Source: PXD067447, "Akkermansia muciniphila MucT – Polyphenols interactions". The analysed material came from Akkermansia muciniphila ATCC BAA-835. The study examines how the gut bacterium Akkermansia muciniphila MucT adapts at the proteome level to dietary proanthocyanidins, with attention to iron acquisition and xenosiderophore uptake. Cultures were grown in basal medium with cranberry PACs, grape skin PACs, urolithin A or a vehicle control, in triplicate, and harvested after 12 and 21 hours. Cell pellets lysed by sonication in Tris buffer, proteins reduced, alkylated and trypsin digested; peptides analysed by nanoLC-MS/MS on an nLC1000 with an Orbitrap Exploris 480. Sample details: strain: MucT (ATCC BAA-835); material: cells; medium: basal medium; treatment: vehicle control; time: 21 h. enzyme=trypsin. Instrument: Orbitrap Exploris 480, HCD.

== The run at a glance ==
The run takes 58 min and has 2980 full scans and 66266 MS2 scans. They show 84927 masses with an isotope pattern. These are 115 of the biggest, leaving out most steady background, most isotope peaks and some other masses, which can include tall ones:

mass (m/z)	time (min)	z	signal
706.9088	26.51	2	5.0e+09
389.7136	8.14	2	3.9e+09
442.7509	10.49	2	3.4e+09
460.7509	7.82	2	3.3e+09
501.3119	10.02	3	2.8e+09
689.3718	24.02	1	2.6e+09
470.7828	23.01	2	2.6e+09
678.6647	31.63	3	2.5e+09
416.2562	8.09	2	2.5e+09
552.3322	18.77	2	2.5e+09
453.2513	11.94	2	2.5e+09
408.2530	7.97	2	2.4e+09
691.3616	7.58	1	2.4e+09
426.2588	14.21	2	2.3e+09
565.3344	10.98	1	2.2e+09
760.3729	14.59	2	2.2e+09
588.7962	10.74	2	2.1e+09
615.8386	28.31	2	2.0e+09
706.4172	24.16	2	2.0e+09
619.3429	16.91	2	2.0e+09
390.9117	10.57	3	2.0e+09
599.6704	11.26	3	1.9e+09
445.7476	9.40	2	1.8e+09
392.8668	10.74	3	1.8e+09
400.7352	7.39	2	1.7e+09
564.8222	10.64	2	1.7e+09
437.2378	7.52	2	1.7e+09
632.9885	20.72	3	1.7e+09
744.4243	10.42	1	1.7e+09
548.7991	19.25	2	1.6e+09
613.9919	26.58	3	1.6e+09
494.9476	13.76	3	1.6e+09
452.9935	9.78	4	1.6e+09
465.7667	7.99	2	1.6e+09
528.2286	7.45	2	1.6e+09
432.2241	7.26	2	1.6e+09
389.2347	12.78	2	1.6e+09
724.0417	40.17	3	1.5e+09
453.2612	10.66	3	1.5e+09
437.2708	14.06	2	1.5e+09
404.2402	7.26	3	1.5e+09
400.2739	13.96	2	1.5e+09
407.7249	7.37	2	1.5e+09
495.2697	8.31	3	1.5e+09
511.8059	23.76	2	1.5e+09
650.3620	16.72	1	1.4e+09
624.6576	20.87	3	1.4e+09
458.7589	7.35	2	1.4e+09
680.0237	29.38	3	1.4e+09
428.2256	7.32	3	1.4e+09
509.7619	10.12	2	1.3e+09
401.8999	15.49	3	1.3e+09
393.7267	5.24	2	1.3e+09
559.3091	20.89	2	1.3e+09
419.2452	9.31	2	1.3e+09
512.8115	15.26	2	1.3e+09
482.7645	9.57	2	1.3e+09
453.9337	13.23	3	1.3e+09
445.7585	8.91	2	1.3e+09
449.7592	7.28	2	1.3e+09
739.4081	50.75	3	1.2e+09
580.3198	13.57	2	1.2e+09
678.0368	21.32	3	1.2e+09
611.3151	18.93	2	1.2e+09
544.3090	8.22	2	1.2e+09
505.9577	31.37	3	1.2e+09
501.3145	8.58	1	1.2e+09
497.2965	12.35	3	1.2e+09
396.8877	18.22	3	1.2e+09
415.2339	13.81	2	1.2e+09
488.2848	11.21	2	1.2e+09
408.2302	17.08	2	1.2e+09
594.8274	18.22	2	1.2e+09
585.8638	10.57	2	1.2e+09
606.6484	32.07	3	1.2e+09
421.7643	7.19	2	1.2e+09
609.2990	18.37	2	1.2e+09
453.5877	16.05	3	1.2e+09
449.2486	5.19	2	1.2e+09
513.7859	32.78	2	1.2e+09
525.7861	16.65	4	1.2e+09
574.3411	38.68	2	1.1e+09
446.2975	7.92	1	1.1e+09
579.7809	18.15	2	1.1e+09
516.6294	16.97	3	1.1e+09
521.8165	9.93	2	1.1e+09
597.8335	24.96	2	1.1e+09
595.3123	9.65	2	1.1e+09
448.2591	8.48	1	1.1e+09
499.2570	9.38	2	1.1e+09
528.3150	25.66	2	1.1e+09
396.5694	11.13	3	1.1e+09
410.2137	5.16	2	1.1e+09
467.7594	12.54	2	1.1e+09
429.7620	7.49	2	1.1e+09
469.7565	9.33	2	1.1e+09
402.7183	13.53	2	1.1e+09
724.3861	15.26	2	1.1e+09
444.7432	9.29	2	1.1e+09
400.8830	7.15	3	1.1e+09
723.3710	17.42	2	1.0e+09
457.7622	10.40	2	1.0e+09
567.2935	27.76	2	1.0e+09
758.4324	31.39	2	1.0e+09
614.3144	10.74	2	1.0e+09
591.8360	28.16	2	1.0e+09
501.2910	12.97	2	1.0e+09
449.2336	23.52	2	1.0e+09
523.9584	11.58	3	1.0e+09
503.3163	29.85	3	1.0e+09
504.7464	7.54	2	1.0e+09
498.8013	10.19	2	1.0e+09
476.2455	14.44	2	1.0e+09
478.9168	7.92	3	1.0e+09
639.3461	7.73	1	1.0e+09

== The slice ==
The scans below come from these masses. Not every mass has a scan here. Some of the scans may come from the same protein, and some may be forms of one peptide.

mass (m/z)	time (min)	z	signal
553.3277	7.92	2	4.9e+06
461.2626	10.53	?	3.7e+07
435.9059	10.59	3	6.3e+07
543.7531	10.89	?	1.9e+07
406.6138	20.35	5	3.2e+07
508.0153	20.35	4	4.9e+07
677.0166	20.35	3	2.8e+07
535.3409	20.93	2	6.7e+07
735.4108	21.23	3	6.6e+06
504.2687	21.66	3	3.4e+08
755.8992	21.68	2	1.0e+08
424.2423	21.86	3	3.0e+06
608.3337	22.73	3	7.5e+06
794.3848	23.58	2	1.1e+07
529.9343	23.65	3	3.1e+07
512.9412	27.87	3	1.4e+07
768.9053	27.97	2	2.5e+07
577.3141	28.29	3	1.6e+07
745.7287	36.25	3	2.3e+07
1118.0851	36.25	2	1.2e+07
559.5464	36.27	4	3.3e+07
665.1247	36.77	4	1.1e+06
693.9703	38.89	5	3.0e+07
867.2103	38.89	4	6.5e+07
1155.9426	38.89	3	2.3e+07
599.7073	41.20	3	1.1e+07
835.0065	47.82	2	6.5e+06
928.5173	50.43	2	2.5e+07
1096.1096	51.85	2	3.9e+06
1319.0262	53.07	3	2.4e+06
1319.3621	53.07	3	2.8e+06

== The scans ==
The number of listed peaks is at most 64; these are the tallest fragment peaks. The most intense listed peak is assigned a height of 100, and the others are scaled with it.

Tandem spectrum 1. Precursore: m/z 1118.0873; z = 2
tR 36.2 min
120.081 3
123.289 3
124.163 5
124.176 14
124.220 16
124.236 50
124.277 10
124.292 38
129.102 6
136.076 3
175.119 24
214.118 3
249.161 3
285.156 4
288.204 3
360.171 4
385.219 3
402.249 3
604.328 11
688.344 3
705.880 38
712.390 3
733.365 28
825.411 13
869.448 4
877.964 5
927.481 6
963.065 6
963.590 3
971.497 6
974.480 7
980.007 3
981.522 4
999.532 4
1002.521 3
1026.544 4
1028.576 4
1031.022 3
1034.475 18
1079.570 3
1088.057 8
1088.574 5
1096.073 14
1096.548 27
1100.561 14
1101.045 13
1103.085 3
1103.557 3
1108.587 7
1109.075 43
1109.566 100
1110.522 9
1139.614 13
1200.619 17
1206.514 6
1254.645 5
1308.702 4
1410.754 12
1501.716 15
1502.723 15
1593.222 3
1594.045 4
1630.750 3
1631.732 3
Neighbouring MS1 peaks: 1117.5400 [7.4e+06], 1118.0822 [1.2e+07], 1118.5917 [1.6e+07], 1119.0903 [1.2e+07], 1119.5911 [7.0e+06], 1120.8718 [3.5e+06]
Possible peptides:
* YLGFKTDRDIVSQFYNIR - 99%
Source protein: DNA-directed RNA polymerase subunit beta (rpoB, B2UQY2)
Labelled peaks:
m/z 120.081: imm F
m/z 136.076: imm Y
m/z 175.119: y1
m/z 249.161: a2
m/z 288.204: y2
m/z 385.219: y3-NH3
m/z 402.249: y3
m/z 705.880: y11++
m/z 712.390: y5
m/z 825.411: b7
m/z 869.448: y14-NH3++
m/z 877.964: y14++
m/z 927.481: y7
m/z 971.497: y16-NH3++
m/z 974.480: b16++
m/z 980.007: y16++
m/z 981.522: b8
m/z 1026.544: y8
m/z 1031.022: b17++
m/z 1096.548: b9
m/z 1109.075: prec-H2O++
m/z 1109.566: prec-NH3++
m/z 1139.614: y9
m/z 1254.645: y10
m/z 1308.702: b11
m/z 1410.754: y11
Probable co-eluting peptide: VNAFANALARGDWDEAGVAMR/2 at m/z 1117.54, with b2 214.118, b3 285.156, y6 604.328, b7 688.344, y7 733.365, y9 1034.475, b12 1200.619, b14 1501.716

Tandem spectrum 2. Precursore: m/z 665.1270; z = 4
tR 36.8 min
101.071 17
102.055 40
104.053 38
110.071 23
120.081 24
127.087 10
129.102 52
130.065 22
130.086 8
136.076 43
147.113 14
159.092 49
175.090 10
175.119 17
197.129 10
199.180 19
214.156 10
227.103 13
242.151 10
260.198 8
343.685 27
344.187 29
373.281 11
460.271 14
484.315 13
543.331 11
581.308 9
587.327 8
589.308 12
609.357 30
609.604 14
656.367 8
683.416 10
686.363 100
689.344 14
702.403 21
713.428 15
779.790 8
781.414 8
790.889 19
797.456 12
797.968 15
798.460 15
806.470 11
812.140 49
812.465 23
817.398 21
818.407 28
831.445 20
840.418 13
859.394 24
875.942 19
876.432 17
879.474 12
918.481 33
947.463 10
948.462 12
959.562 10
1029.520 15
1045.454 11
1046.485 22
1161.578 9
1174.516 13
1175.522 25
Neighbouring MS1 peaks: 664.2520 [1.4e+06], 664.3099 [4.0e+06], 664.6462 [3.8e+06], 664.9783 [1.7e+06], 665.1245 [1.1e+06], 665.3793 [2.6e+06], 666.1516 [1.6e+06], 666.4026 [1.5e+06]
Possible peptides:
* QLLQFGIKKIDVIDQSEDDVLIK - 90%
Source protein: DNA-directed RNA polymerase subunit beta (rpoB, B2UQY2)
Labelled peaks:
m/z 101.071: a1
m/z 102.055: imm E
m/z 120.081: imm F
m/z 129.102: y1-H2O
m/z 130.086: y1-NH3
m/z 147.113: y1
m/z 214.156: a2
m/z 242.151: b2
m/z 260.198: y2
m/z 373.281: y3
m/z 683.416: b12-H2O++
m/z 702.403: y6
m/z 797.968: b14-NH3++
m/z 806.470: b14++
m/z 831.445: y7
m/z 918.481: y8
m/z 1029.520: y9-NH3
m/z 1161.578: y10
Probable co-eluting peptide: TLHTQYDWEMPEWVR/3 at m/z 664.31, with y1 175.119, b5 581.308, y4 589.308, y5 686.363, y6 817.398, b7 859.394, b9 1174.516

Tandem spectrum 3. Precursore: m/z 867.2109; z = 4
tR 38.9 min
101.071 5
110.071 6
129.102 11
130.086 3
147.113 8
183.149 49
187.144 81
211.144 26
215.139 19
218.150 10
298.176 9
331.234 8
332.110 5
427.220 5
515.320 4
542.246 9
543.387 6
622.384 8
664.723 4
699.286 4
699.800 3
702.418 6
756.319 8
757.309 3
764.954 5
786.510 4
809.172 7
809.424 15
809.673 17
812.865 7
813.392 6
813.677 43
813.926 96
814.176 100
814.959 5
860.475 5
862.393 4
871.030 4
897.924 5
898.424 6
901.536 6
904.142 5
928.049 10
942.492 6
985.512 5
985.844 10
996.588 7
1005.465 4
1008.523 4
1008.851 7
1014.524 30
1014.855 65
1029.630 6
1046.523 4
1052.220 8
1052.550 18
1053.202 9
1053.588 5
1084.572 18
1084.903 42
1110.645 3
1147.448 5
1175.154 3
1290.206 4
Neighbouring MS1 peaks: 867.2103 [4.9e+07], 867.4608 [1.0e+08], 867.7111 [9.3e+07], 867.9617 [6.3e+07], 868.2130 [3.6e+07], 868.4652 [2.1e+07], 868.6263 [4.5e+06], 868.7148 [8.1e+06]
Possible peptides:
* TLPLSEDMTEEDLHNLVAVDTIKDKDLVLAK - 99%
Source protein: DNA-directed RNA polymerase subunit beta (rpoB, B2UQY2)
Labelled peaks:
m/z 110.071: imm H
m/z 129.102: y1-H2O
m/z 130.086: y1-NH3
m/z 147.113: y1
m/z 187.144: a2
m/z 215.139: b2
m/z 218.150: y2
m/z 298.176: int(PLS)
m/z 331.234: y3
m/z 332.110: int(SED)
m/z 427.220: int(PLSE)
m/z 515.320: y9++
m/z 542.246: int(PLSED)
m/z 543.387: y5
m/z 622.384: y11++
m/z 664.723: y18+++
m/z 702.418: y19+++
m/z 764.954: y14++
m/z 786.510: y7
m/z 813.677: y29++++
m/z 813.926: y29++++ iso1
m/z 814.176: y29++++ iso2
m/z 860.475: y23+++
m/z 871.030: y16++
m/z 901.536: y8
m/z 904.142: y24+++
m/z 928.049: y17++
m/z 942.492: y25+++
m/z 985.512: y26+++
m/z 985.844: y26+++ iso1
m/z 996.588: y18++
m/z 1014.524: y27+++
m/z 1014.855: y27+++ iso1
m/z 1029.630: y9
m/z 1052.220: y28+++
m/z 1052.550: y28+++ iso1
m/z 1084.572: y29+++
m/z 1084.903: y29+++ iso1
m/z 1110.645: y20++
m/z 1175.154: y21++
m/z 1290.206: y23++

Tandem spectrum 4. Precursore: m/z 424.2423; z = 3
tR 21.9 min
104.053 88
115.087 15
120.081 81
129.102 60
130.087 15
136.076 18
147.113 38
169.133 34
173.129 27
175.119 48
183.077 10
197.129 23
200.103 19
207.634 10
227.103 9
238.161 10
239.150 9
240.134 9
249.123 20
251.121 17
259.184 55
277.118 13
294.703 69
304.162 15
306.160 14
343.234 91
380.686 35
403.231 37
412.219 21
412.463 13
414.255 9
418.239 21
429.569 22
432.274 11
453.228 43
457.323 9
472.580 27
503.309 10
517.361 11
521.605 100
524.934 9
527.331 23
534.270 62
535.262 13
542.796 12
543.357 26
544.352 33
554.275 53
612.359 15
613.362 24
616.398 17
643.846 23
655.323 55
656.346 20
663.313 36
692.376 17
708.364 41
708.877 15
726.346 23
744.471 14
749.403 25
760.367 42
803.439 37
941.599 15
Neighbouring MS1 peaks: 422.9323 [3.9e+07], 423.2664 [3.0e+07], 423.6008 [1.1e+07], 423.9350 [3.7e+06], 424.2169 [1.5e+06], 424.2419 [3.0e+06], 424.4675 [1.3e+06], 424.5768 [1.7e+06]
Possible peptides:
* RKFLATTFMR - 99%
Source protein: DNA-directed RNA polymerase subunit beta (rpoB, B2UQY2)
Labelled peaks:
m/z 104.053: imm M
m/z 120.081: imm F
m/z 175.119: y1
m/z 207.634: b3-H2O++
m/z 306.160: y2
m/z 418.239: prec-H2O+++
m/z 432.274: b3
m/z 453.228: y3
m/z 554.275: y4
m/z 616.398: b5
m/z 655.323: y5
Probable co-eluting peptide: MFEIREKPEMVER/4 at m/z 424.22, with y2 304.162, y3 403.231, y4 534.270, y5 663.313, y6 760.367

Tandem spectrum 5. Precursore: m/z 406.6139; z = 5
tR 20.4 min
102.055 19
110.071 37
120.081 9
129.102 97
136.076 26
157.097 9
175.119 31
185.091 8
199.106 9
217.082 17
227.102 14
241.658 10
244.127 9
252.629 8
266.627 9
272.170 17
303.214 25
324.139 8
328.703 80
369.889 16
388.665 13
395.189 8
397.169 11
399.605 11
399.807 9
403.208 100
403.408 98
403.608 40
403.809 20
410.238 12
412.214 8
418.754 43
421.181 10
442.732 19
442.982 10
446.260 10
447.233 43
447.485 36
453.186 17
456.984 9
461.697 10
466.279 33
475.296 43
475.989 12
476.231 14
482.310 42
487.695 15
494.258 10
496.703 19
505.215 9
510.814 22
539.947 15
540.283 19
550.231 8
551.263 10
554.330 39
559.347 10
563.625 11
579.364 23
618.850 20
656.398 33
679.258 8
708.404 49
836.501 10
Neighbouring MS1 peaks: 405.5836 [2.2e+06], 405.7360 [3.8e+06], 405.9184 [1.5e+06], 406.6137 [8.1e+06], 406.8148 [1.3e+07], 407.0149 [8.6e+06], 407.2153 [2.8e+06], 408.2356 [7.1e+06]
Possible peptides:
* KDPAHDEESALKEIYKR - 99%
Source protein: DNA-directed RNA polymerase subunit beta (rpoB, B2UQY2)
Labelled peaks:
m/z 102.055: imm E
m/z 110.071: imm H
m/z 136.076: imm Y
m/z 175.119: y1
m/z 217.082: int(ES)
m/z 227.102: b2-NH3
m/z 244.127: b2
m/z 266.627: b5-NH3++
m/z 303.214: y2
m/z 324.139: b6-NH3++
m/z 369.889: y9+++
m/z 388.665: b7-NH3++
m/z 395.189: b4-NH3
m/z 403.208: prec-NH3^5
m/z 403.408: prec-NH3^5 iso1
m/z 403.608: prec-NH3^5 iso2
m/z 403.809: prec-NH3^5 iso3
m/z 410.238: y6-NH3++
m/z 418.754: y6++
m/z 421.181: int(DPAH)
m/z 453.186: b8-NH3++
m/z 461.697: b8++
m/z 466.279: y3
m/z 475.296: y7++
m/z 494.258: y12+++
m/z 496.703: b9-NH3++
m/z 505.215: b9++
m/z 510.814: y8++
m/z 539.947: y13+++
m/z 540.283: y13+++ iso1
m/z 554.330: y9++
m/z 563.625: y14+++
m/z 579.364: y4
m/z 618.850: y10++
m/z 708.404: y5
m/z 836.501: y6

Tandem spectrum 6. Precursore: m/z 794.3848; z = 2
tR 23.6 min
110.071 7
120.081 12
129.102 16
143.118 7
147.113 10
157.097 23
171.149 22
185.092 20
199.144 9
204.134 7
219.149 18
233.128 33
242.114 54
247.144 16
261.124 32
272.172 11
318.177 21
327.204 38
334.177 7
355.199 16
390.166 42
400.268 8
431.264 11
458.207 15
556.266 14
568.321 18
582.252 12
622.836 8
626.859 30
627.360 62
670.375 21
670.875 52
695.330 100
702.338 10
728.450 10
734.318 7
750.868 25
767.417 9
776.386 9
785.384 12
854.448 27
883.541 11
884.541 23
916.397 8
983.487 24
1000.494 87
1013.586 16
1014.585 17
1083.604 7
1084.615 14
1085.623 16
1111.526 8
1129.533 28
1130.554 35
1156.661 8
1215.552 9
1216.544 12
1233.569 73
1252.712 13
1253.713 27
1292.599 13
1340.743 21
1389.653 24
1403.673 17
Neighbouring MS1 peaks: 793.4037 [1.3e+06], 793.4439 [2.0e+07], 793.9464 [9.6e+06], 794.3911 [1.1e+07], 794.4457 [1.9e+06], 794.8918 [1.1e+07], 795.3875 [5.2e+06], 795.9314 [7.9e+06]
Possible peptides:
* SPGICFESAQHLNGK - 99%
Source protein: DNA-directed RNA polymerase subunit beta (rpoB, B2UQY2)
Labelled peaks:
m/z 110.071: imm H
m/z 120.081: imm F
m/z 129.102: y1-H2O
m/z 147.113: y1
m/z 157.097: a2
m/z 185.092: b2
m/z 204.134: y2
m/z 242.114: b3
m/z 318.177: y3
m/z 327.204: a4
m/z 355.199: b4
m/z 431.264: y4
m/z 458.207: b5
m/z 568.321: y5
m/z 702.338: y13++
m/z 734.318: b7
m/z 750.868: y14++
m/z 767.417: y7
m/z 785.384: prec-H2O++
m/z 854.448: y8
m/z 983.487: y9
m/z 1130.554: y10
m/z 1215.552: y11-H2O
m/z 1216.544: y11-NH3
m/z 1233.569: y11
m/z 1403.673: y13
Probable co-eluting peptide: VVPYEPCYKNTFK/2 at m/z 794.40, with b2 199.144, y8 1000.494, y9 1129.533, y10 1292.599, y11 1389.653

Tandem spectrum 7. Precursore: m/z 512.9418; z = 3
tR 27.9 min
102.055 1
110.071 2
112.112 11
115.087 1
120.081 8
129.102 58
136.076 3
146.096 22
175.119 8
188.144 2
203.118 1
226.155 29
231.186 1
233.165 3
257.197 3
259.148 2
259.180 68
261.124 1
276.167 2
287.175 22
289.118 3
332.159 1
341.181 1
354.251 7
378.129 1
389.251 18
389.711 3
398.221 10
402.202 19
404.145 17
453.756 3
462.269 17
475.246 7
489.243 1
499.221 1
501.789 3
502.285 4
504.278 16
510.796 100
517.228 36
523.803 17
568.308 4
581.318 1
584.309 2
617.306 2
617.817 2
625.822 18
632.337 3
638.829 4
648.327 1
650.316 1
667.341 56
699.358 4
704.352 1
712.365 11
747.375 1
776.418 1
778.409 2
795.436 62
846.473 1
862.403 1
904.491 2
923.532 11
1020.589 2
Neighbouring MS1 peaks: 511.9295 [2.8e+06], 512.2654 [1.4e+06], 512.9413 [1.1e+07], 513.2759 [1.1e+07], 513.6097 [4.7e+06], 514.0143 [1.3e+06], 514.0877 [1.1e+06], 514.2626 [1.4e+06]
Possible peptides:
* (+26)-LFDDPKKYDLTR - 90%
Source protein: DNA-directed RNA polymerase subunit beta (rpoB, B2UQY2)
Labelled peaks:
m/z 112.112: a1
m/z 120.081: imm F
m/z 136.076: imm Y
m/z 175.119: y1
m/z 226.155: int(PK)
m/z 257.197: int(KK)
m/z 259.180: a2
m/z 276.167: y2
m/z 287.175: b2
m/z 341.181: int(DPK)
m/z 354.251: int(PKK)
m/z 378.129: int(FDD)
m/z 389.251: y3
m/z 389.711: y6-NH3++
m/z 398.221: y6++
m/z 402.202: b3
m/z 453.756: y7-NH3++
m/z 462.269: y7++
m/z 499.221: b4-H2O
m/z 501.789: y8-H2O++
m/z 502.285: y8-NH3++
m/z 504.278: y4
m/z 510.796: y8++
m/z 517.228: b4
m/z 568.308: y9++
m/z 617.306: y10-NH3++
m/z 625.822: y10++
m/z 632.337: int(PKKYD)
m/z 650.316: y5-NH3
m/z 667.341: y5
m/z 699.358: y11++
m/z 778.409: y6-NH3
m/z 795.436: y6
m/z 923.532: y7
m/z 1020.589: y8

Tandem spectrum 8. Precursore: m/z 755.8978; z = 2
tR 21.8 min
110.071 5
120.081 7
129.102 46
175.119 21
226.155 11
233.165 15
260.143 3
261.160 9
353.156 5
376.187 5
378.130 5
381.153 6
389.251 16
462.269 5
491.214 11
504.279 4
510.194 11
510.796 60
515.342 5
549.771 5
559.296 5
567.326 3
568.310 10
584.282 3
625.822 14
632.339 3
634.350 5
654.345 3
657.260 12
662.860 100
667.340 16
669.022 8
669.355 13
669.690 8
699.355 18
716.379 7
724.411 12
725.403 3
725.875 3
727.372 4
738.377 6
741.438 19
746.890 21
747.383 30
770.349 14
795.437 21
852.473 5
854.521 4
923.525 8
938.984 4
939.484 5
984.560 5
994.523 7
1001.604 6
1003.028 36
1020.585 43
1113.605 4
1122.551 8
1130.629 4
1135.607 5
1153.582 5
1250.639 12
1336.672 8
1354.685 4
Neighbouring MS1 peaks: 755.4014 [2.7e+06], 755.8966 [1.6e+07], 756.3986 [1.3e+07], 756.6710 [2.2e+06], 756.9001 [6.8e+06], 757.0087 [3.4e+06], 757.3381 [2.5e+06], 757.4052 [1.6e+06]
Against scan 7, the neutral mass is about 26.02 Da lighter. Shared peaks include that scan's y6, y7, y7++, y8, y8++, y9++, y10++ and y11++. Moved by the same mass: that scan's b2 to 261.160, b3 to 376.187, b4 to 491.214.
Possible peptides:
* LFDDPKKYDLTR - 99%
Source protein: DNA-directed RNA polymerase subunit beta (rpoB, B2UQY2)
Labelled peaks:
m/z 120.081: imm F
m/z 175.119: y1
m/z 226.155: int(PK)
m/z 233.165: a2
m/z 261.160: b2
m/z 376.187: b3
m/z 378.130: int(FDD)
m/z 389.251: y3
m/z 462.269: y7++
m/z 491.214: b4
m/z 504.279: y4
m/z 510.796: y8++
m/z 568.310: y9++
m/z 625.822: y10++
m/z 632.339: int(PKKYD)
m/z 667.340: y5
m/z 699.355: y11++
m/z 746.890: prec-H2O++
m/z 747.383: prec-NH3++
m/z 795.437: y6
m/z 923.525: y7
m/z 1020.585: y8
m/z 1122.551: b9
m/z 1135.607: y9
m/z 1250.639: y10
m/z 1336.672: b11

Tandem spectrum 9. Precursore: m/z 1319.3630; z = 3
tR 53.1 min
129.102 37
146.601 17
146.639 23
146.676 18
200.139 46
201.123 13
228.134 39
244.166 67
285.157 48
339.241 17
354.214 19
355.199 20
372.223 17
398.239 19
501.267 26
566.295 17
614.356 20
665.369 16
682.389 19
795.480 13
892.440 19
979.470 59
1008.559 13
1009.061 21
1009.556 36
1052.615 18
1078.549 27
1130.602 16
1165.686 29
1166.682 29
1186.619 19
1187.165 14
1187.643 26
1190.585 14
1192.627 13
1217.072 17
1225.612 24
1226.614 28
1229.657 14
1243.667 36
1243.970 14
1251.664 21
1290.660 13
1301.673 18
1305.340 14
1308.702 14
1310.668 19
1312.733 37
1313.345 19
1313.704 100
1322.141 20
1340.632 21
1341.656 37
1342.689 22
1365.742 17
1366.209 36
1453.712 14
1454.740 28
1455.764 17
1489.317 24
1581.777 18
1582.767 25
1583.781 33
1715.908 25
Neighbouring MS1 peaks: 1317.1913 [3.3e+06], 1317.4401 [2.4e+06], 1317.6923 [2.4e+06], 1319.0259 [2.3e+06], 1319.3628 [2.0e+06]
Possible peptides:
* NIGLQGVLKEIFPIKSYDEN(deam)IELDFVSYDIEQPK via the M+1 peak - 90%
Source protein: DNA-directed RNA polymerase subunit beta (rpoB, B2UQY2)
Labelled peaks:
m/z 129.102: y1-H2O
m/z 200.139: a2
m/z 228.134: b2
m/z 244.166: y2
m/z 285.157: b3
m/z 339.241: int(PIK)
m/z 354.214: y3-H2O
m/z 355.199: y3-NH3
m/z 372.223: y3
m/z 398.239: b4
m/z 501.267: y4
m/z 566.295: b6-NH3
m/z 614.356: y5
m/z 665.369: b7-NH3
m/z 682.389: b7
m/z 795.480: b8
m/z 892.440: y7
m/z 979.470: y8
m/z 1008.559: b18++
m/z 1009.061: b18++ iso1
m/z 1009.556: b18++ iso2
m/z 1052.615: b10
m/z 1078.549: y9
m/z 1130.602: b20++
m/z 1165.686: b11
m/z 1166.682: b11 iso1
m/z 1217.072: y20++
m/z 1225.612: y10
m/z 1226.614: y10 iso1
m/z 1251.664: b22++
m/z 1313.345: prec-NH3+++
m/z 1322.141: y22++
m/z 1340.632: y11
m/z 1365.742: b24++
m/z 1453.712: y12
m/z 1582.767: y13
m/z 1583.781: y13 iso1

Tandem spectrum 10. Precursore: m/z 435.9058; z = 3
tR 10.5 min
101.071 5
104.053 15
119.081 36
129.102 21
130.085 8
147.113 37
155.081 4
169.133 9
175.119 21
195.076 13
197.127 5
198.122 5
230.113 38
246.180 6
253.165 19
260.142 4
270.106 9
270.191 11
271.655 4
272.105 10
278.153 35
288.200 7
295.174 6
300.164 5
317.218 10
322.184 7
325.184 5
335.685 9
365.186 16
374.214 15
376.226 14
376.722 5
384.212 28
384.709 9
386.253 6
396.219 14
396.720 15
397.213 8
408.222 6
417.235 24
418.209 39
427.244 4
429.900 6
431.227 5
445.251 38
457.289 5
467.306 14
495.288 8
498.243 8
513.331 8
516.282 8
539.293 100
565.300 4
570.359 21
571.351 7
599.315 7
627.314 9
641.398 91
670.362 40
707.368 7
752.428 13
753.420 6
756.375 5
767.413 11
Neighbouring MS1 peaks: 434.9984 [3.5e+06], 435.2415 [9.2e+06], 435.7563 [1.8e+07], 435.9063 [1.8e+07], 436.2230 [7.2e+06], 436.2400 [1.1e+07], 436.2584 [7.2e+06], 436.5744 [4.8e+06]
Possible peptides:
* LRPGDPAT(-h2o)AAQAR - 90%
Source protein: DNA-directed RNA polymerase subunit beta (rpoB, B2UQY2)
Labelled peaks:
m/z 101.071: imm Q
m/z 175.119: y1
m/z 253.165: b2-NH3
m/z 270.106: int(PGD)
m/z 270.191: b2
m/z 300.164: y6++
m/z 335.685: y7++
m/z 374.214: y3
m/z 384.212: y8++
m/z 429.900: prec-H2O+++
m/z 431.227: b9++
m/z 445.251: y4
m/z 516.282: y5
m/z 539.293: b5
m/z 670.362: y7
m/z 767.413: y8

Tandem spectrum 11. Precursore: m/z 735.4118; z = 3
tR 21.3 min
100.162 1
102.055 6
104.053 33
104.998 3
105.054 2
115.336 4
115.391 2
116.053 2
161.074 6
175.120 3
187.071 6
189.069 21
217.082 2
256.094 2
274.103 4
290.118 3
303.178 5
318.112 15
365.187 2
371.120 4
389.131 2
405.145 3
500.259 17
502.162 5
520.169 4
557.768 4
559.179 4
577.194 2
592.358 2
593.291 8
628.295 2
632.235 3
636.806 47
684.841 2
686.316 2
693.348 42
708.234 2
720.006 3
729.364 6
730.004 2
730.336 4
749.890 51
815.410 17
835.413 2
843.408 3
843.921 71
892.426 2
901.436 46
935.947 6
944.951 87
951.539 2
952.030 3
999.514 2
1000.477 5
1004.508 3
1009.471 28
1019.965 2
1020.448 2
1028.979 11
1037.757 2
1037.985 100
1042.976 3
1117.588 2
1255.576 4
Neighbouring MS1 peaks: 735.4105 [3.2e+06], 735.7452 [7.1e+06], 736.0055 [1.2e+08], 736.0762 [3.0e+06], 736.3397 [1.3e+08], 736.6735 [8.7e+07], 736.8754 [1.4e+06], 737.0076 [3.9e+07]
Possible peptides:
* VGRYKINQKLGLDTSLDQR - 60%
Source protein: DNA-directed RNA polymerase subunit beta (rpoB, B2UQY2), if the peptide is right
Labelled peaks:
m/z 175.120: y1
m/z 303.178: y2
m/z 592.358: b10-NH3++
m/z 1004.508: y9
m/z 1117.588: y10
Probable co-eluting peptide: MGESDGMLISADRNPNTNGAR/3 at m/z 736.00, with b2 189.069, b3 318.112, b4 405.145, b5 520.169, b6 577.194, b7 708.234, y7 729.364, y8 843.408, y9 999.514

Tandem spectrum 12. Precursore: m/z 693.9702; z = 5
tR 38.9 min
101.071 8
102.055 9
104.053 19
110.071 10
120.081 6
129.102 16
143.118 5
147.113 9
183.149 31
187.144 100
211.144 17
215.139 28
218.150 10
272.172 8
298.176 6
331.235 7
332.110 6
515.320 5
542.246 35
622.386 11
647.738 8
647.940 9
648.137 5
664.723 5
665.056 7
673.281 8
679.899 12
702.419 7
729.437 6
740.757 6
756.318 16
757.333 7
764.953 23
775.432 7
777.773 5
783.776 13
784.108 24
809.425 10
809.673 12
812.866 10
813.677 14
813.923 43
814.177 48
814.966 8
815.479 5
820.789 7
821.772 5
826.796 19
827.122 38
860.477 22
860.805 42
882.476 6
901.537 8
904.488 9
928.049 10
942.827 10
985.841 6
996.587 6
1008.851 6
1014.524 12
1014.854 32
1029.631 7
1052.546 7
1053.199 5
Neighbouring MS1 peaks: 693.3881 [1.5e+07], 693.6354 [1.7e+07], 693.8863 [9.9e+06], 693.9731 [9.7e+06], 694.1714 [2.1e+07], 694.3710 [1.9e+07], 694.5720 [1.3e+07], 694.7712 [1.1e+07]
Same neutral mass as scan 3, at another charge and at about the same time. Shared peaks include scan 3's y11++, y14++, y17++, y18++, y18+++, y19+++, y23+++ and y27+++.
Possible peptides:
* TLPLSEDMTEEDLHNLVAVDTIKDKDLVLAK - 99%
Source protein: DNA-directed RNA polymerase subunit beta (rpoB, B2UQY2)
Labelled peaks:
m/z 102.055: imm E
m/z 104.053: imm M
m/z 110.071: imm H
m/z 129.102: y1-H2O
m/z 147.113: y1
m/z 187.144: a2
m/z 215.139: b2
m/z 218.150: y2
m/z 298.176: int(PLS)
m/z 331.235: y3
m/z 332.110: int(SED)
m/z 515.320: y9++
m/z 542.246: int(PLSED)
m/z 622.386: y11++
m/z 664.723: y18+++
m/z 665.056: y18+++ iso1
m/z 679.899: y12++
m/z 702.419: y19+++
m/z 729.437: y13++
m/z 740.757: y20+++
m/z 764.953: y14++
m/z 783.776: y21+++
m/z 784.108: y21+++ iso1
m/z 826.796: y22+++
m/z 860.477: y23+++
m/z 860.805: y23+++ iso1
m/z 901.537: y8
m/z 928.049: y17++
m/z 996.587: y18++
m/z 1014.524: y27+++
m/z 1014.854: y27+++ iso1
m/z 1029.631: y9

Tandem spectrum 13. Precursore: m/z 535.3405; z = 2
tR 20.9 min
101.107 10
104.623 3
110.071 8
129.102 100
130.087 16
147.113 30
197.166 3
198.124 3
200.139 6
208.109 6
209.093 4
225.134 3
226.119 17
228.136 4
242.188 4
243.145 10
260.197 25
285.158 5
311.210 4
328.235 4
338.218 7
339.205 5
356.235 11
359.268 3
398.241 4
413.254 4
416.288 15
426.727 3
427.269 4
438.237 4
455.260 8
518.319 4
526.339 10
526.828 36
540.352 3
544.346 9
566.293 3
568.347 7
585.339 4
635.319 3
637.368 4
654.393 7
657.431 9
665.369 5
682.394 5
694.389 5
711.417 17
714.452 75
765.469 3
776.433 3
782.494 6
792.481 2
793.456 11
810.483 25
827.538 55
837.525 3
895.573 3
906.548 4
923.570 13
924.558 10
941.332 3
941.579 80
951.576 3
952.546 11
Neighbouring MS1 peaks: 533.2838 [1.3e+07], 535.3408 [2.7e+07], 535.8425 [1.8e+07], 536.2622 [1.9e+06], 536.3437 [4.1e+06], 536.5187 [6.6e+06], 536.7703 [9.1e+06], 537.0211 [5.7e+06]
Possible peptides:
* KNIGLQGVLK - 99%
Source protein: DNA-directed RNA polymerase subunit beta (rpoB, B2UQY2)
Labelled peaks:
m/z 101.107: a1
m/z 129.102: y1-H2O
m/z 130.087: y1-NH3
m/z 147.113: y1
m/z 200.139: int(NI-CO)
m/z 225.134: b2-H2O
m/z 226.119: b2-NH3
m/z 228.136: int(NI)
m/z 242.188: y2-H2O
m/z 243.145: b2
m/z 260.197: y2
m/z 285.158: int(NIG)
m/z 328.235: a3
m/z 338.218: b3-H2O
m/z 339.205: b3-NH3
m/z 359.268: y3
m/z 398.241: int(NIGL)
m/z 413.254: b4
m/z 416.288: y4
m/z 526.339: b5
m/z 526.828: prec-NH3++
m/z 544.346: y5
m/z 637.368: b6-NH3
m/z 654.393: b6
m/z 657.431: y6
m/z 694.389: b7-NH3
m/z 711.417: b7
m/z 714.452: y7
m/z 782.494: a8
m/z 792.481: b8-H2O
m/z 793.456: b8-NH3
m/z 810.483: b8
m/z 827.538: y8
m/z 895.573: a9
m/z 906.548: b9-NH3
m/z 923.570: b9
m/z 924.558: y9-NH3
m/z 941.579: y9

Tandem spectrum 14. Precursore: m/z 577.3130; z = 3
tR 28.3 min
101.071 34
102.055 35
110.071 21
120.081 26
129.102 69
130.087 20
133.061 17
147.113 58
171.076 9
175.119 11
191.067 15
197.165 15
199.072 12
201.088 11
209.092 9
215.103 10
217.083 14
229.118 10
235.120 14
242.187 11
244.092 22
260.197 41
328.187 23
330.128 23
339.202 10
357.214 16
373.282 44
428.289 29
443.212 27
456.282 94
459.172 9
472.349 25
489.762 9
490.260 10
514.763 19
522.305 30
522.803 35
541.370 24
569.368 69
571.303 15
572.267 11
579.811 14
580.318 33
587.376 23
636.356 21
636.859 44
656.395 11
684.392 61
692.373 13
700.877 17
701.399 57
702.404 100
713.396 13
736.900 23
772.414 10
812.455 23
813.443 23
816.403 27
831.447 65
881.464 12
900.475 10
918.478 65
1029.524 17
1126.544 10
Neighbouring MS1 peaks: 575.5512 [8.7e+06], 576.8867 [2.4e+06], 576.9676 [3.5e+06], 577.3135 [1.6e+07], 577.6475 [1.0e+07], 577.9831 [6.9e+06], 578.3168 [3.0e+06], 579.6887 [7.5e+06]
Relative to scan 2, this peptide measures about 927.56 Da lighter. The peaks in common include that scan's y1, y2, y3, y6, y7 and y8.
Possible peptides:
* KIDVIDQSEDDVLIK - 99%
Source protein: DNA-directed RNA polymerase subunit beta (rpoB, B2UQY2)
Labelled peaks:
m/z 101.071: imm Q
m/z 102.055: imm E
m/z 129.102: y1-H2O
m/z 130.087: y1-NH3
m/z 147.113: y1
m/z 199.072: int(SE-H2O)
m/z 215.103: int(DV)
m/z 217.083: int(SE)
m/z 229.118: int(ID)
m/z 242.187: b2
m/z 244.092: int(DQ)
m/z 260.197: y2
m/z 328.187: int(IDV)
m/z 330.128: int(DDV)
m/z 339.202: b3-H2O
m/z 357.214: b3
m/z 373.282: y3
m/z 428.289: a4
m/z 443.212: int(DVID)
m/z 456.282: b4
m/z 459.172: int(EDDV)
m/z 472.349: y4
m/z 514.763: b9++
m/z 541.370: a5
m/z 569.368: b5
m/z 571.303: prec-H2O+++
m/z 587.376: y5
m/z 656.395: a6
m/z 684.392: b6
m/z 702.404: y6
m/z 812.455: b7
m/z 813.443: y7-H2O
m/z 831.447: y7
m/z 881.464: b8-H2O
m/z 900.475: y8-H2O
m/z 918.478: y8

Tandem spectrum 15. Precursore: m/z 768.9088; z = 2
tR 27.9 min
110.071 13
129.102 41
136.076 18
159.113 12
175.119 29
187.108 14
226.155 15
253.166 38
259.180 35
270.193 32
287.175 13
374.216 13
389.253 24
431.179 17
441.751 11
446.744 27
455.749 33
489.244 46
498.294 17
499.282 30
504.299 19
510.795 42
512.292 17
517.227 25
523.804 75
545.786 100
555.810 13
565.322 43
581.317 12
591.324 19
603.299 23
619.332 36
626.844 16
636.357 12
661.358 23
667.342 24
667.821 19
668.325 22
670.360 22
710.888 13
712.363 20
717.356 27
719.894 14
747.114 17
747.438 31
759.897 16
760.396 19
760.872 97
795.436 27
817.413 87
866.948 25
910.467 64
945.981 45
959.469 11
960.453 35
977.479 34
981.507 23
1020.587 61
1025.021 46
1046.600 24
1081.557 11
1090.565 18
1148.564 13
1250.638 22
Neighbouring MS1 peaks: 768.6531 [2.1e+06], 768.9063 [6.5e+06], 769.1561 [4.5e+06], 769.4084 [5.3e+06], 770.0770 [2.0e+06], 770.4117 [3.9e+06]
Possible peptides:
* (+26)-LFDDPKKYDLTR - 25%
Source protein: DNA-directed RNA polymerase subunit beta (rpoB, B2UQY2), if the peptide is right
Labelled peaks:
m/z 136.076: imm Y
m/z 175.119: y1
m/z 259.180: a2
m/z 287.175: b2
m/z 389.253: y3
m/z 510.795: y8++
m/z 517.227: b4
m/z 667.342: y5
m/z 759.897: prec-H2O++
m/z 760.396: prec-NH3++
m/z 795.436: y6
m/z 1020.587: y8
m/z 1148.564: b9
m/z 1250.638: y10

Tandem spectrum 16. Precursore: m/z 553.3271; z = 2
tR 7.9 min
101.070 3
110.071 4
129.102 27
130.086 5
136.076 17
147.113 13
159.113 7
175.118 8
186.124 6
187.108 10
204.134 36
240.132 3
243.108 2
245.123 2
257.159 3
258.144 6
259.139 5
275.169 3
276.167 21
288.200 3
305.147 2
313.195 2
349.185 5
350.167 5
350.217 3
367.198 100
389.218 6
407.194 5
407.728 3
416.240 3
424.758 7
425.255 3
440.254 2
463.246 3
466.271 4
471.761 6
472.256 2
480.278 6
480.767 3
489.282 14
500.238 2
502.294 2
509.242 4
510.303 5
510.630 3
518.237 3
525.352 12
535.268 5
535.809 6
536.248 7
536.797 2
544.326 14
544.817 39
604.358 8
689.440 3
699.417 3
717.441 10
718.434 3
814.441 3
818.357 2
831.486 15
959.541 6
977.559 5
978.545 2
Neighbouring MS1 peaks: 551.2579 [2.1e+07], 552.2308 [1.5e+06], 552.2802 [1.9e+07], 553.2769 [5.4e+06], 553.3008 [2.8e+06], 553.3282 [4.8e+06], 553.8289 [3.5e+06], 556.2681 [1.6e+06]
Possible peptides:
* VGRYKINQK - 99%
Source protein: DNA-directed RNA polymerase subunit beta (rpoB, B2UQY2)
Labelled peaks:
m/z 101.070: imm Q
m/z 129.102: a2
m/z 130.086: y1-NH3
m/z 136.076: imm Y
m/z 147.113: y1
m/z 257.159: y2-H2O
m/z 258.144: y2-NH3
m/z 275.169: y2
m/z 313.195: b3
m/z 350.217: b6-H2O++
m/z 389.218: y3
m/z 407.728: b7-NH3++
m/z 416.240: b7++
m/z 471.761: b8-NH3++
m/z 480.278: b8++
m/z 502.294: y4
m/z 544.326: prec-H2O++
m/z 544.817: prec-NH3++
m/z 604.358: b5
m/z 689.440: a6
m/z 699.417: b6-H2O
m/z 717.441: b6
m/z 814.441: b7-NH3
m/z 831.486: b7
m/z 959.541: b8

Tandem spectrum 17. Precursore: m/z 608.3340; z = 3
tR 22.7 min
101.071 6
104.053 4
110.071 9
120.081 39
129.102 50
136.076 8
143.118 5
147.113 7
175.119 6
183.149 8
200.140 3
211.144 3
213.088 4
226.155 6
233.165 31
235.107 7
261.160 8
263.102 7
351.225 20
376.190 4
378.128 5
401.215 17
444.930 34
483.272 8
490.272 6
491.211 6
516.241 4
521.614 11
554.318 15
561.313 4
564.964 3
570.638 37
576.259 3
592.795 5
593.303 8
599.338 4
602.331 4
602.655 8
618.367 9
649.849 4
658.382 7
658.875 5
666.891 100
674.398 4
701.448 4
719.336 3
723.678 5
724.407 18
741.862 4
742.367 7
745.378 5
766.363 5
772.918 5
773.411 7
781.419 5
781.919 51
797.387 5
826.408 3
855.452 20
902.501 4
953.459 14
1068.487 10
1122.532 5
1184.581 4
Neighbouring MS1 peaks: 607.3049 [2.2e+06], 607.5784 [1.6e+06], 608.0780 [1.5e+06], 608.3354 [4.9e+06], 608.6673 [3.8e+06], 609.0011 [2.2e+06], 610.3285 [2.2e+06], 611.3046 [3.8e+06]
Relative to scan 8, this peptide measures about 312.20 Da heavier. The peaks in common include that scan's b2, b3, b4, b9 and y1. Shifted by that mass, divided by the ion's charge: that scan's y3 to 701.448 (y6 here), y7++ to 618.367 (y10++ here), y8++ to 666.891 (y11++ here), y9++ to 724.407 (y12++ here), y10++ to 781.919 (y13++ here).
Possible peptides:
* LFDDPKKYDLTRVGR - 99%
Source protein: DNA-directed RNA polymerase subunit beta (rpoB, B2UQY2)
Labelled peaks:
m/z 120.081: imm F
m/z 136.076: imm Y
m/z 175.119: y1
m/z 213.088: int(DP)
m/z 226.155: int(PK)
m/z 233.165: a2
m/z 235.107: int(FD-CO)
m/z 261.160: b2
m/z 263.102: int(FD)
m/z 351.225: y6++
m/z 376.190: b3
m/z 378.128: int(FDD)
m/z 483.272: y12+++
m/z 490.272: y8++
m/z 491.211: b4
m/z 521.614: y13+++
m/z 554.318: y9++
m/z 570.638: y14+++
m/z 602.331: prec-H2O+++
m/z 602.655: prec-NH3+++
m/z 618.367: y10++
m/z 658.382: y11-NH3++
m/z 666.891: y11++
m/z 701.448: y6
m/z 724.407: y12++
m/z 772.918: y13-H2O++
m/z 773.411: y13-NH3++
m/z 781.919: y13++
m/z 855.452: y14++
m/z 1122.532: b9

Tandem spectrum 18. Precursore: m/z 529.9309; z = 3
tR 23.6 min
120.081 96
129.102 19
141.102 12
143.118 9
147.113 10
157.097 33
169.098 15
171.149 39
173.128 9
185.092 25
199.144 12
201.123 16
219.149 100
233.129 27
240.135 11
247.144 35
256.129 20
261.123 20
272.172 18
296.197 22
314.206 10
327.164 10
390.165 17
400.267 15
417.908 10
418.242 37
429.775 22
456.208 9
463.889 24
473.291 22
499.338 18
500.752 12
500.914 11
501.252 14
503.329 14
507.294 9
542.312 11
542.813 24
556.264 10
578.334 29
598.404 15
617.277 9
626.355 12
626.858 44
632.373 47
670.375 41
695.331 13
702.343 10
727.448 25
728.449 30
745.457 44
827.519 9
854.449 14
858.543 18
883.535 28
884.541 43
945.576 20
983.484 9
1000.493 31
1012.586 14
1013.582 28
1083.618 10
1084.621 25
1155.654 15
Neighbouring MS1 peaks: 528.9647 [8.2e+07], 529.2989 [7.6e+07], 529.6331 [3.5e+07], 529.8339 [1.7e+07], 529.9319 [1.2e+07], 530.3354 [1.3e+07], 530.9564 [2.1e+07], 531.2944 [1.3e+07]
Same neutral mass as scan 6, at another charge and at about the same time. Shared peaks include that scan's b2, y1, y8, y9 and y13++.
Possible peptides:
* SPGICFESAQHLNGK - 90%
Source protein: DNA-directed RNA polymerase subunit beta (rpoB, B2UQY2)
Labelled peaks:
m/z 120.081: imm F
m/z 129.102: y1-H2O
m/z 147.113: y1
m/z 157.097: a2
m/z 185.092: b2
m/z 500.914: y14+++
m/z 501.252: y14+++ iso1
m/z 702.343: y13++
m/z 854.449: y8
m/z 983.484: y9
Probable co-eluting peptide: FVSPAAEGVEVVKPR/3 at m/z 528.96, with b2 247.144, y2 272.172, y3 400.267, y4 499.338, y5 598.404, y6 727.448, y8 883.535, y9 1012.586, y10 1083.618

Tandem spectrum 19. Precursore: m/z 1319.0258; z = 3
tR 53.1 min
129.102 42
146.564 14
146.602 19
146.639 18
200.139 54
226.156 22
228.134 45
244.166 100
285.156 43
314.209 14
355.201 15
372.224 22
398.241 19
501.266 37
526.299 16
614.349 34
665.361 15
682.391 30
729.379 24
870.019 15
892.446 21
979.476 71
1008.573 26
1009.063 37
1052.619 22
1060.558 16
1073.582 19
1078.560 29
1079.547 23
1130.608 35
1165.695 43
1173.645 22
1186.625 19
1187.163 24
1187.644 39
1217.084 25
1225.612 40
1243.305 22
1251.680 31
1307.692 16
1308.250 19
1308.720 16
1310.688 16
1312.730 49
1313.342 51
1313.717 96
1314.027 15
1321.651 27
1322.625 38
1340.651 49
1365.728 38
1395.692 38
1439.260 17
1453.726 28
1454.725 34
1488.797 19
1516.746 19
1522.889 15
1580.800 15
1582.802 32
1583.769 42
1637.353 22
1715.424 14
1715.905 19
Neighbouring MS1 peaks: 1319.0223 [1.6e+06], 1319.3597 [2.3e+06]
Possible peptides: unknown

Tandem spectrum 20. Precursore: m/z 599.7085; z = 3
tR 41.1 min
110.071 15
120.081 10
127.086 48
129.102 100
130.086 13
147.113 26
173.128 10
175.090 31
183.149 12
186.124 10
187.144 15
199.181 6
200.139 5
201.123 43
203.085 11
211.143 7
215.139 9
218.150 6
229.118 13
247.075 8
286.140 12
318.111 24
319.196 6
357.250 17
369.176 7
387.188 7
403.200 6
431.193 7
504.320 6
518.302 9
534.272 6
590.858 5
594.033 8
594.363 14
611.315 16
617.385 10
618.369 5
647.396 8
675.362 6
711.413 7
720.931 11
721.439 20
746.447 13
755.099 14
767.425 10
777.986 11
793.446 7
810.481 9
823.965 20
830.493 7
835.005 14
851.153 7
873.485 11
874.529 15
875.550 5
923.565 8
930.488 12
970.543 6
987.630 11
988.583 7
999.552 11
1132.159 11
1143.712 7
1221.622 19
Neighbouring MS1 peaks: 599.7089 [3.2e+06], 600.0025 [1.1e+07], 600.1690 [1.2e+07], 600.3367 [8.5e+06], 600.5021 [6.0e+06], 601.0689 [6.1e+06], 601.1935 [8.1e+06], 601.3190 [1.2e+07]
Relative to scan 13, this peptide measures about 727.44 Da heavier. Shared peaks include scan 13's b7, b8, b9 and y1. Shifted by that mass: that scan's y2 to 987.630 (y8 here), y4 to 1143.712 (y10 here).
Possible peptides:
* KNIGLQGVLKEIFPIK - 99%
Source protein: DNA-directed RNA polymerase subunit beta (rpoB, B2UQY2)
Labelled peaks:
m/z 120.081: imm F
m/z 129.102: y1-H2O
m/z 130.086: y1-NH3
m/z 147.113: y1
m/z 357.250: y3
m/z 504.320: y4
m/z 590.858: b11++
m/z 594.033: prec-NH3+++
m/z 594.363: prec-NH3+++ iso1
m/z 647.396: b12++
m/z 711.413: b7
m/z 720.931: b13++
m/z 721.439: y13++
m/z 746.447: y6
m/z 777.986: y14++
m/z 810.481: b8
m/z 835.005: y15++
m/z 874.529: y7
m/z 923.565: b9
m/z 987.630: y8
m/z 1143.712: y10

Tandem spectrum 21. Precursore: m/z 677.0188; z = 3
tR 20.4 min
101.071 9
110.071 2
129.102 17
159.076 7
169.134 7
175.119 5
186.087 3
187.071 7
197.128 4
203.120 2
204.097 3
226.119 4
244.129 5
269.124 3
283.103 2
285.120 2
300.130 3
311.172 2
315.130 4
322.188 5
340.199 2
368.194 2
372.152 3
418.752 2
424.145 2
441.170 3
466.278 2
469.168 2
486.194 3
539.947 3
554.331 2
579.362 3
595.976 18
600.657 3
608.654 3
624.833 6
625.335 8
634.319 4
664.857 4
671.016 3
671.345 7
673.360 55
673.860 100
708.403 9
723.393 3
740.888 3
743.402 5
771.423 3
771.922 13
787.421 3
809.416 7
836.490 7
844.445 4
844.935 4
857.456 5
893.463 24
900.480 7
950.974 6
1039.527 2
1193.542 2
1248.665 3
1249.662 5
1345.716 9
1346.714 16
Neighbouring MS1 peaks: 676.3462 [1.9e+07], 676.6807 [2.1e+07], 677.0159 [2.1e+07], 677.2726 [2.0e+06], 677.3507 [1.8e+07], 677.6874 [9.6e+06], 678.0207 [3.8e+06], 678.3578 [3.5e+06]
The same neutral mass as scan 5, in a different charge state and at about the same time. Recurring here: scan 5's b2, y1, y3, y4, y5, y6++ and y9++.
Possible peptides:
* KDPAHDEESALKEIYKR - 99%
Source protein: DNA-directed RNA polymerase subunit beta (rpoB, B2UQY2)
Labelled peaks:
m/z 110.071: imm H
m/z 175.119: y1
m/z 226.119: b2-H2O
m/z 244.129: b2
m/z 418.752: y6++
m/z 466.278: y3
m/z 554.331: y9++
m/z 579.362: y4
m/z 595.976: y15+++
m/z 634.319: y16+++
m/z 671.016: prec-H2O+++
m/z 671.345: prec-NH3+++
m/z 708.403: y5
m/z 740.888: y12++
m/z 809.416: y13++
m/z 844.935: y14++
m/z 893.463: y15++
m/z 950.974: y16++
m/z 1193.542: b11
Probable co-eluting peptide: DAQGNPVPPLSDKEKEFR/3 at m/z 676.35, with b2 187.071, b3 315.130, y2 322.188, b4 372.152, b5 486.194, y10 1248.665, y11 1345.716

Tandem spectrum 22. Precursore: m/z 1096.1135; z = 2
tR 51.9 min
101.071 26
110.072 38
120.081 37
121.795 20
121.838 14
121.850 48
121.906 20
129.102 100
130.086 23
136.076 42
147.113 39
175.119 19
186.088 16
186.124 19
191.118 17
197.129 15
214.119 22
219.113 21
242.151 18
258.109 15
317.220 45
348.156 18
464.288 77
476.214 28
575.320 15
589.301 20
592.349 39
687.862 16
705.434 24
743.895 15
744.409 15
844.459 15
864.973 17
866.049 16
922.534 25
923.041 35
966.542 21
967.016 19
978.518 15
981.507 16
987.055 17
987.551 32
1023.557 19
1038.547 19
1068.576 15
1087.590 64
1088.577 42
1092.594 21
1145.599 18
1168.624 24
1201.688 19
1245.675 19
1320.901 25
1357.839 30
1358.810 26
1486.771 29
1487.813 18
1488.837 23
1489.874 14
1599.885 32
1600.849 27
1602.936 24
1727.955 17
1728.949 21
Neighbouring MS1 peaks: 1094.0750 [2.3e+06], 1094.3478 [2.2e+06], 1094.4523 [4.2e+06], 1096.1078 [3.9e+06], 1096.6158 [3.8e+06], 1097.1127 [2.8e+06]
Possible peptides:
* AFEQLNMGVVRQLLQFGIK - 99%
Source protein: DNA-directed RNA polymerase subunit beta (rpoB, B2UQY2)
Labelled peaks:
m/z 101.071: imm Q
m/z 120.081: imm F
m/z 129.102: y1-H2O
m/z 130.086: y1-NH3
m/z 147.113: y1
m/z 191.118: a2
m/z 219.113: b2
m/z 317.220: y3
m/z 348.156: b3
m/z 464.288: y4
m/z 476.214: b4
m/z 575.320: y5-NH3
m/z 589.301: b5
m/z 592.349: y5
m/z 705.434: y6
m/z 743.895: b13++
m/z 922.534: y16++
m/z 923.041: y16++ iso1
m/z 987.055: y17++
m/z 987.551: y17++ iso1
m/z 1087.590: prec-NH3++
m/z 1357.839: y12
m/z 1486.771: b13
m/z 1599.885: b14
m/z 1602.936: y14
m/z 1727.955: b15
m/z 1728.949: b15 iso1

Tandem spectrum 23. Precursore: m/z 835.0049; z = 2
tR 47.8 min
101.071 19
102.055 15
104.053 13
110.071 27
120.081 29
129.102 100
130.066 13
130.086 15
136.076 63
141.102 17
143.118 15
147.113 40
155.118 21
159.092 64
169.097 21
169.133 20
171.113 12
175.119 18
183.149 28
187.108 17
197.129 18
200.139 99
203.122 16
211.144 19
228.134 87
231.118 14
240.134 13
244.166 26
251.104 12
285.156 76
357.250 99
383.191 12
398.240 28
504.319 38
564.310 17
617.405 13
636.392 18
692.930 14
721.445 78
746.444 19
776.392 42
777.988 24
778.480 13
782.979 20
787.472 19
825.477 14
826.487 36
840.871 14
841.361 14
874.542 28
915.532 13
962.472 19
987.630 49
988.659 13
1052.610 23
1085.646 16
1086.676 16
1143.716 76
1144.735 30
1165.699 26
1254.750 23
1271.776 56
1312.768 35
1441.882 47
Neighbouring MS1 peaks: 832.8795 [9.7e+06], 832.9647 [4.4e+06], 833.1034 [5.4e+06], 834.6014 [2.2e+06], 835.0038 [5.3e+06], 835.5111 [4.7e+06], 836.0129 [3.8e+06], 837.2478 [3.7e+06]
Relative to scan 20, the neutral mass is about 128.11 Da lighter. The peaks in common include scan 20's y3, y4, y6, y7, y8, y10, y13++ and y14++.
Possible peptides:
* NIGLQGVLKEIFPIK - 99%
Source protein: DNA-directed RNA polymerase subunit beta (rpoB, B2UQY2)
Labelled peaks:
m/z 101.071: imm Q
m/z 102.055: imm E
m/z 120.081: imm F
m/z 129.102: y1-H2O
m/z 130.086: y1-NH3
m/z 143.118: int(IG-CO)
m/z 147.113: y1
m/z 171.113: int(IG)
m/z 183.149: int(PI-CO)
m/z 200.139: a2
m/z 211.144: int(PI)
m/z 228.134: b2
m/z 285.156: b3
m/z 357.250: y3
m/z 398.240: b4
m/z 504.319: y4
m/z 617.405: y5
m/z 636.392: y11++
m/z 692.930: y12++
m/z 721.445: y13++
m/z 746.444: y6
m/z 777.988: y14++
m/z 826.487: prec-NH3++
m/z 874.542: y7
m/z 987.630: y8
m/z 1052.610: b10
m/z 1143.716: y10
m/z 1165.699: b11
m/z 1254.750: y11-NH3
m/z 1271.776: y11
m/z 1312.768: b12
m/z 1441.882: y13

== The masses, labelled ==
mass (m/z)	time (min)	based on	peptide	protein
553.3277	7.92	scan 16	VGRYKINQK	rpoB
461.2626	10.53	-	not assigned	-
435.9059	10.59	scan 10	LRPGDPAT(-h2o)AAQAR	rpoB
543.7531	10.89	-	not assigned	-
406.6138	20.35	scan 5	KDPAHDEESALKEIYKR	rpoB
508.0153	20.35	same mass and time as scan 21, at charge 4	KDPAHDEESALKEIYKR	rpoB
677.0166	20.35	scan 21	KDPAHDEESALKEIYKR	rpoB
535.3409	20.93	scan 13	KNIGLQGVLK	rpoB
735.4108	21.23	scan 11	VGRYKINQKLGLDTSLDQR (uncertain)	rpoB, if the peptide is right
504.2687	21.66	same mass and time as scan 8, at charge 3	LFDDPKKYDLTR	rpoB
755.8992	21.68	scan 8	LFDDPKKYDLTR	rpoB
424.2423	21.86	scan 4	RKFLATTFMR	rpoB
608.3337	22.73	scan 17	LFDDPKKYDLTRVGR	rpoB
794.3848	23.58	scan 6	SPGICFESAQHLNGK	rpoB
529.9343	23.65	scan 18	SPGICFESAQHLNGK	rpoB
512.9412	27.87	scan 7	(+26)-LFDDPKKYDLTR	rpoB
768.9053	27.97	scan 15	(+26)-LFDDPKKYDLTR (only a guess)	rpoB, if the peptide is right
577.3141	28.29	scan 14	KIDVIDQSEDDVLIK	rpoB
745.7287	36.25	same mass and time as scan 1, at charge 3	YLGFKTDRDIVSQFYNIR	rpoB
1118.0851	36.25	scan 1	YLGFKTDRDIVSQFYNIR	rpoB
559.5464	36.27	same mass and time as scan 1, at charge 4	YLGFKTDRDIVSQFYNIR	rpoB
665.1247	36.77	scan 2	QLLQFGIKKIDVIDQSEDDVLIK	rpoB
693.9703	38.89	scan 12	TLPLSEDMTEEDLHNLVAVDTIKDKDLVLAK	rpoB
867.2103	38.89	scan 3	TLPLSEDMTEEDLHNLVAVDTIKDKDLVLAK	rpoB
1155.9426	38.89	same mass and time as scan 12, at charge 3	TLPLSEDMTEEDLHNLVAVDTIKDKDLVLAK	rpoB
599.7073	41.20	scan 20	KNIGLQGVLKEIFPIK	rpoB
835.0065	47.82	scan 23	NIGLQGVLKEIFPIK	rpoB
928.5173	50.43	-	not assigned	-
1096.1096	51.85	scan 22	AFEQLNMGVVRQLLQFGIK	rpoB
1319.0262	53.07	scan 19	not assigned	-
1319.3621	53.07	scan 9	NIGLQGVLKEIFPIKSYDEN(deam)IELDFVSYDIEQPK via the M+1 peak	rpoB

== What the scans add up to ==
- Scans 1, 2, 3, 4, 5, 6, 7, 8, 9, 10, 12, 13, 14, 16, 17, 18, 20, 21, 22 and 23: 16 peptides of DNA-directed RNA polymerase subunit beta (rpoB, B2UQY2). These scans cover residues 41-75, 139-153, 189-281, 285-314 and 320-340 of its 1312 residues. Scans 11 and 15 may belong here too.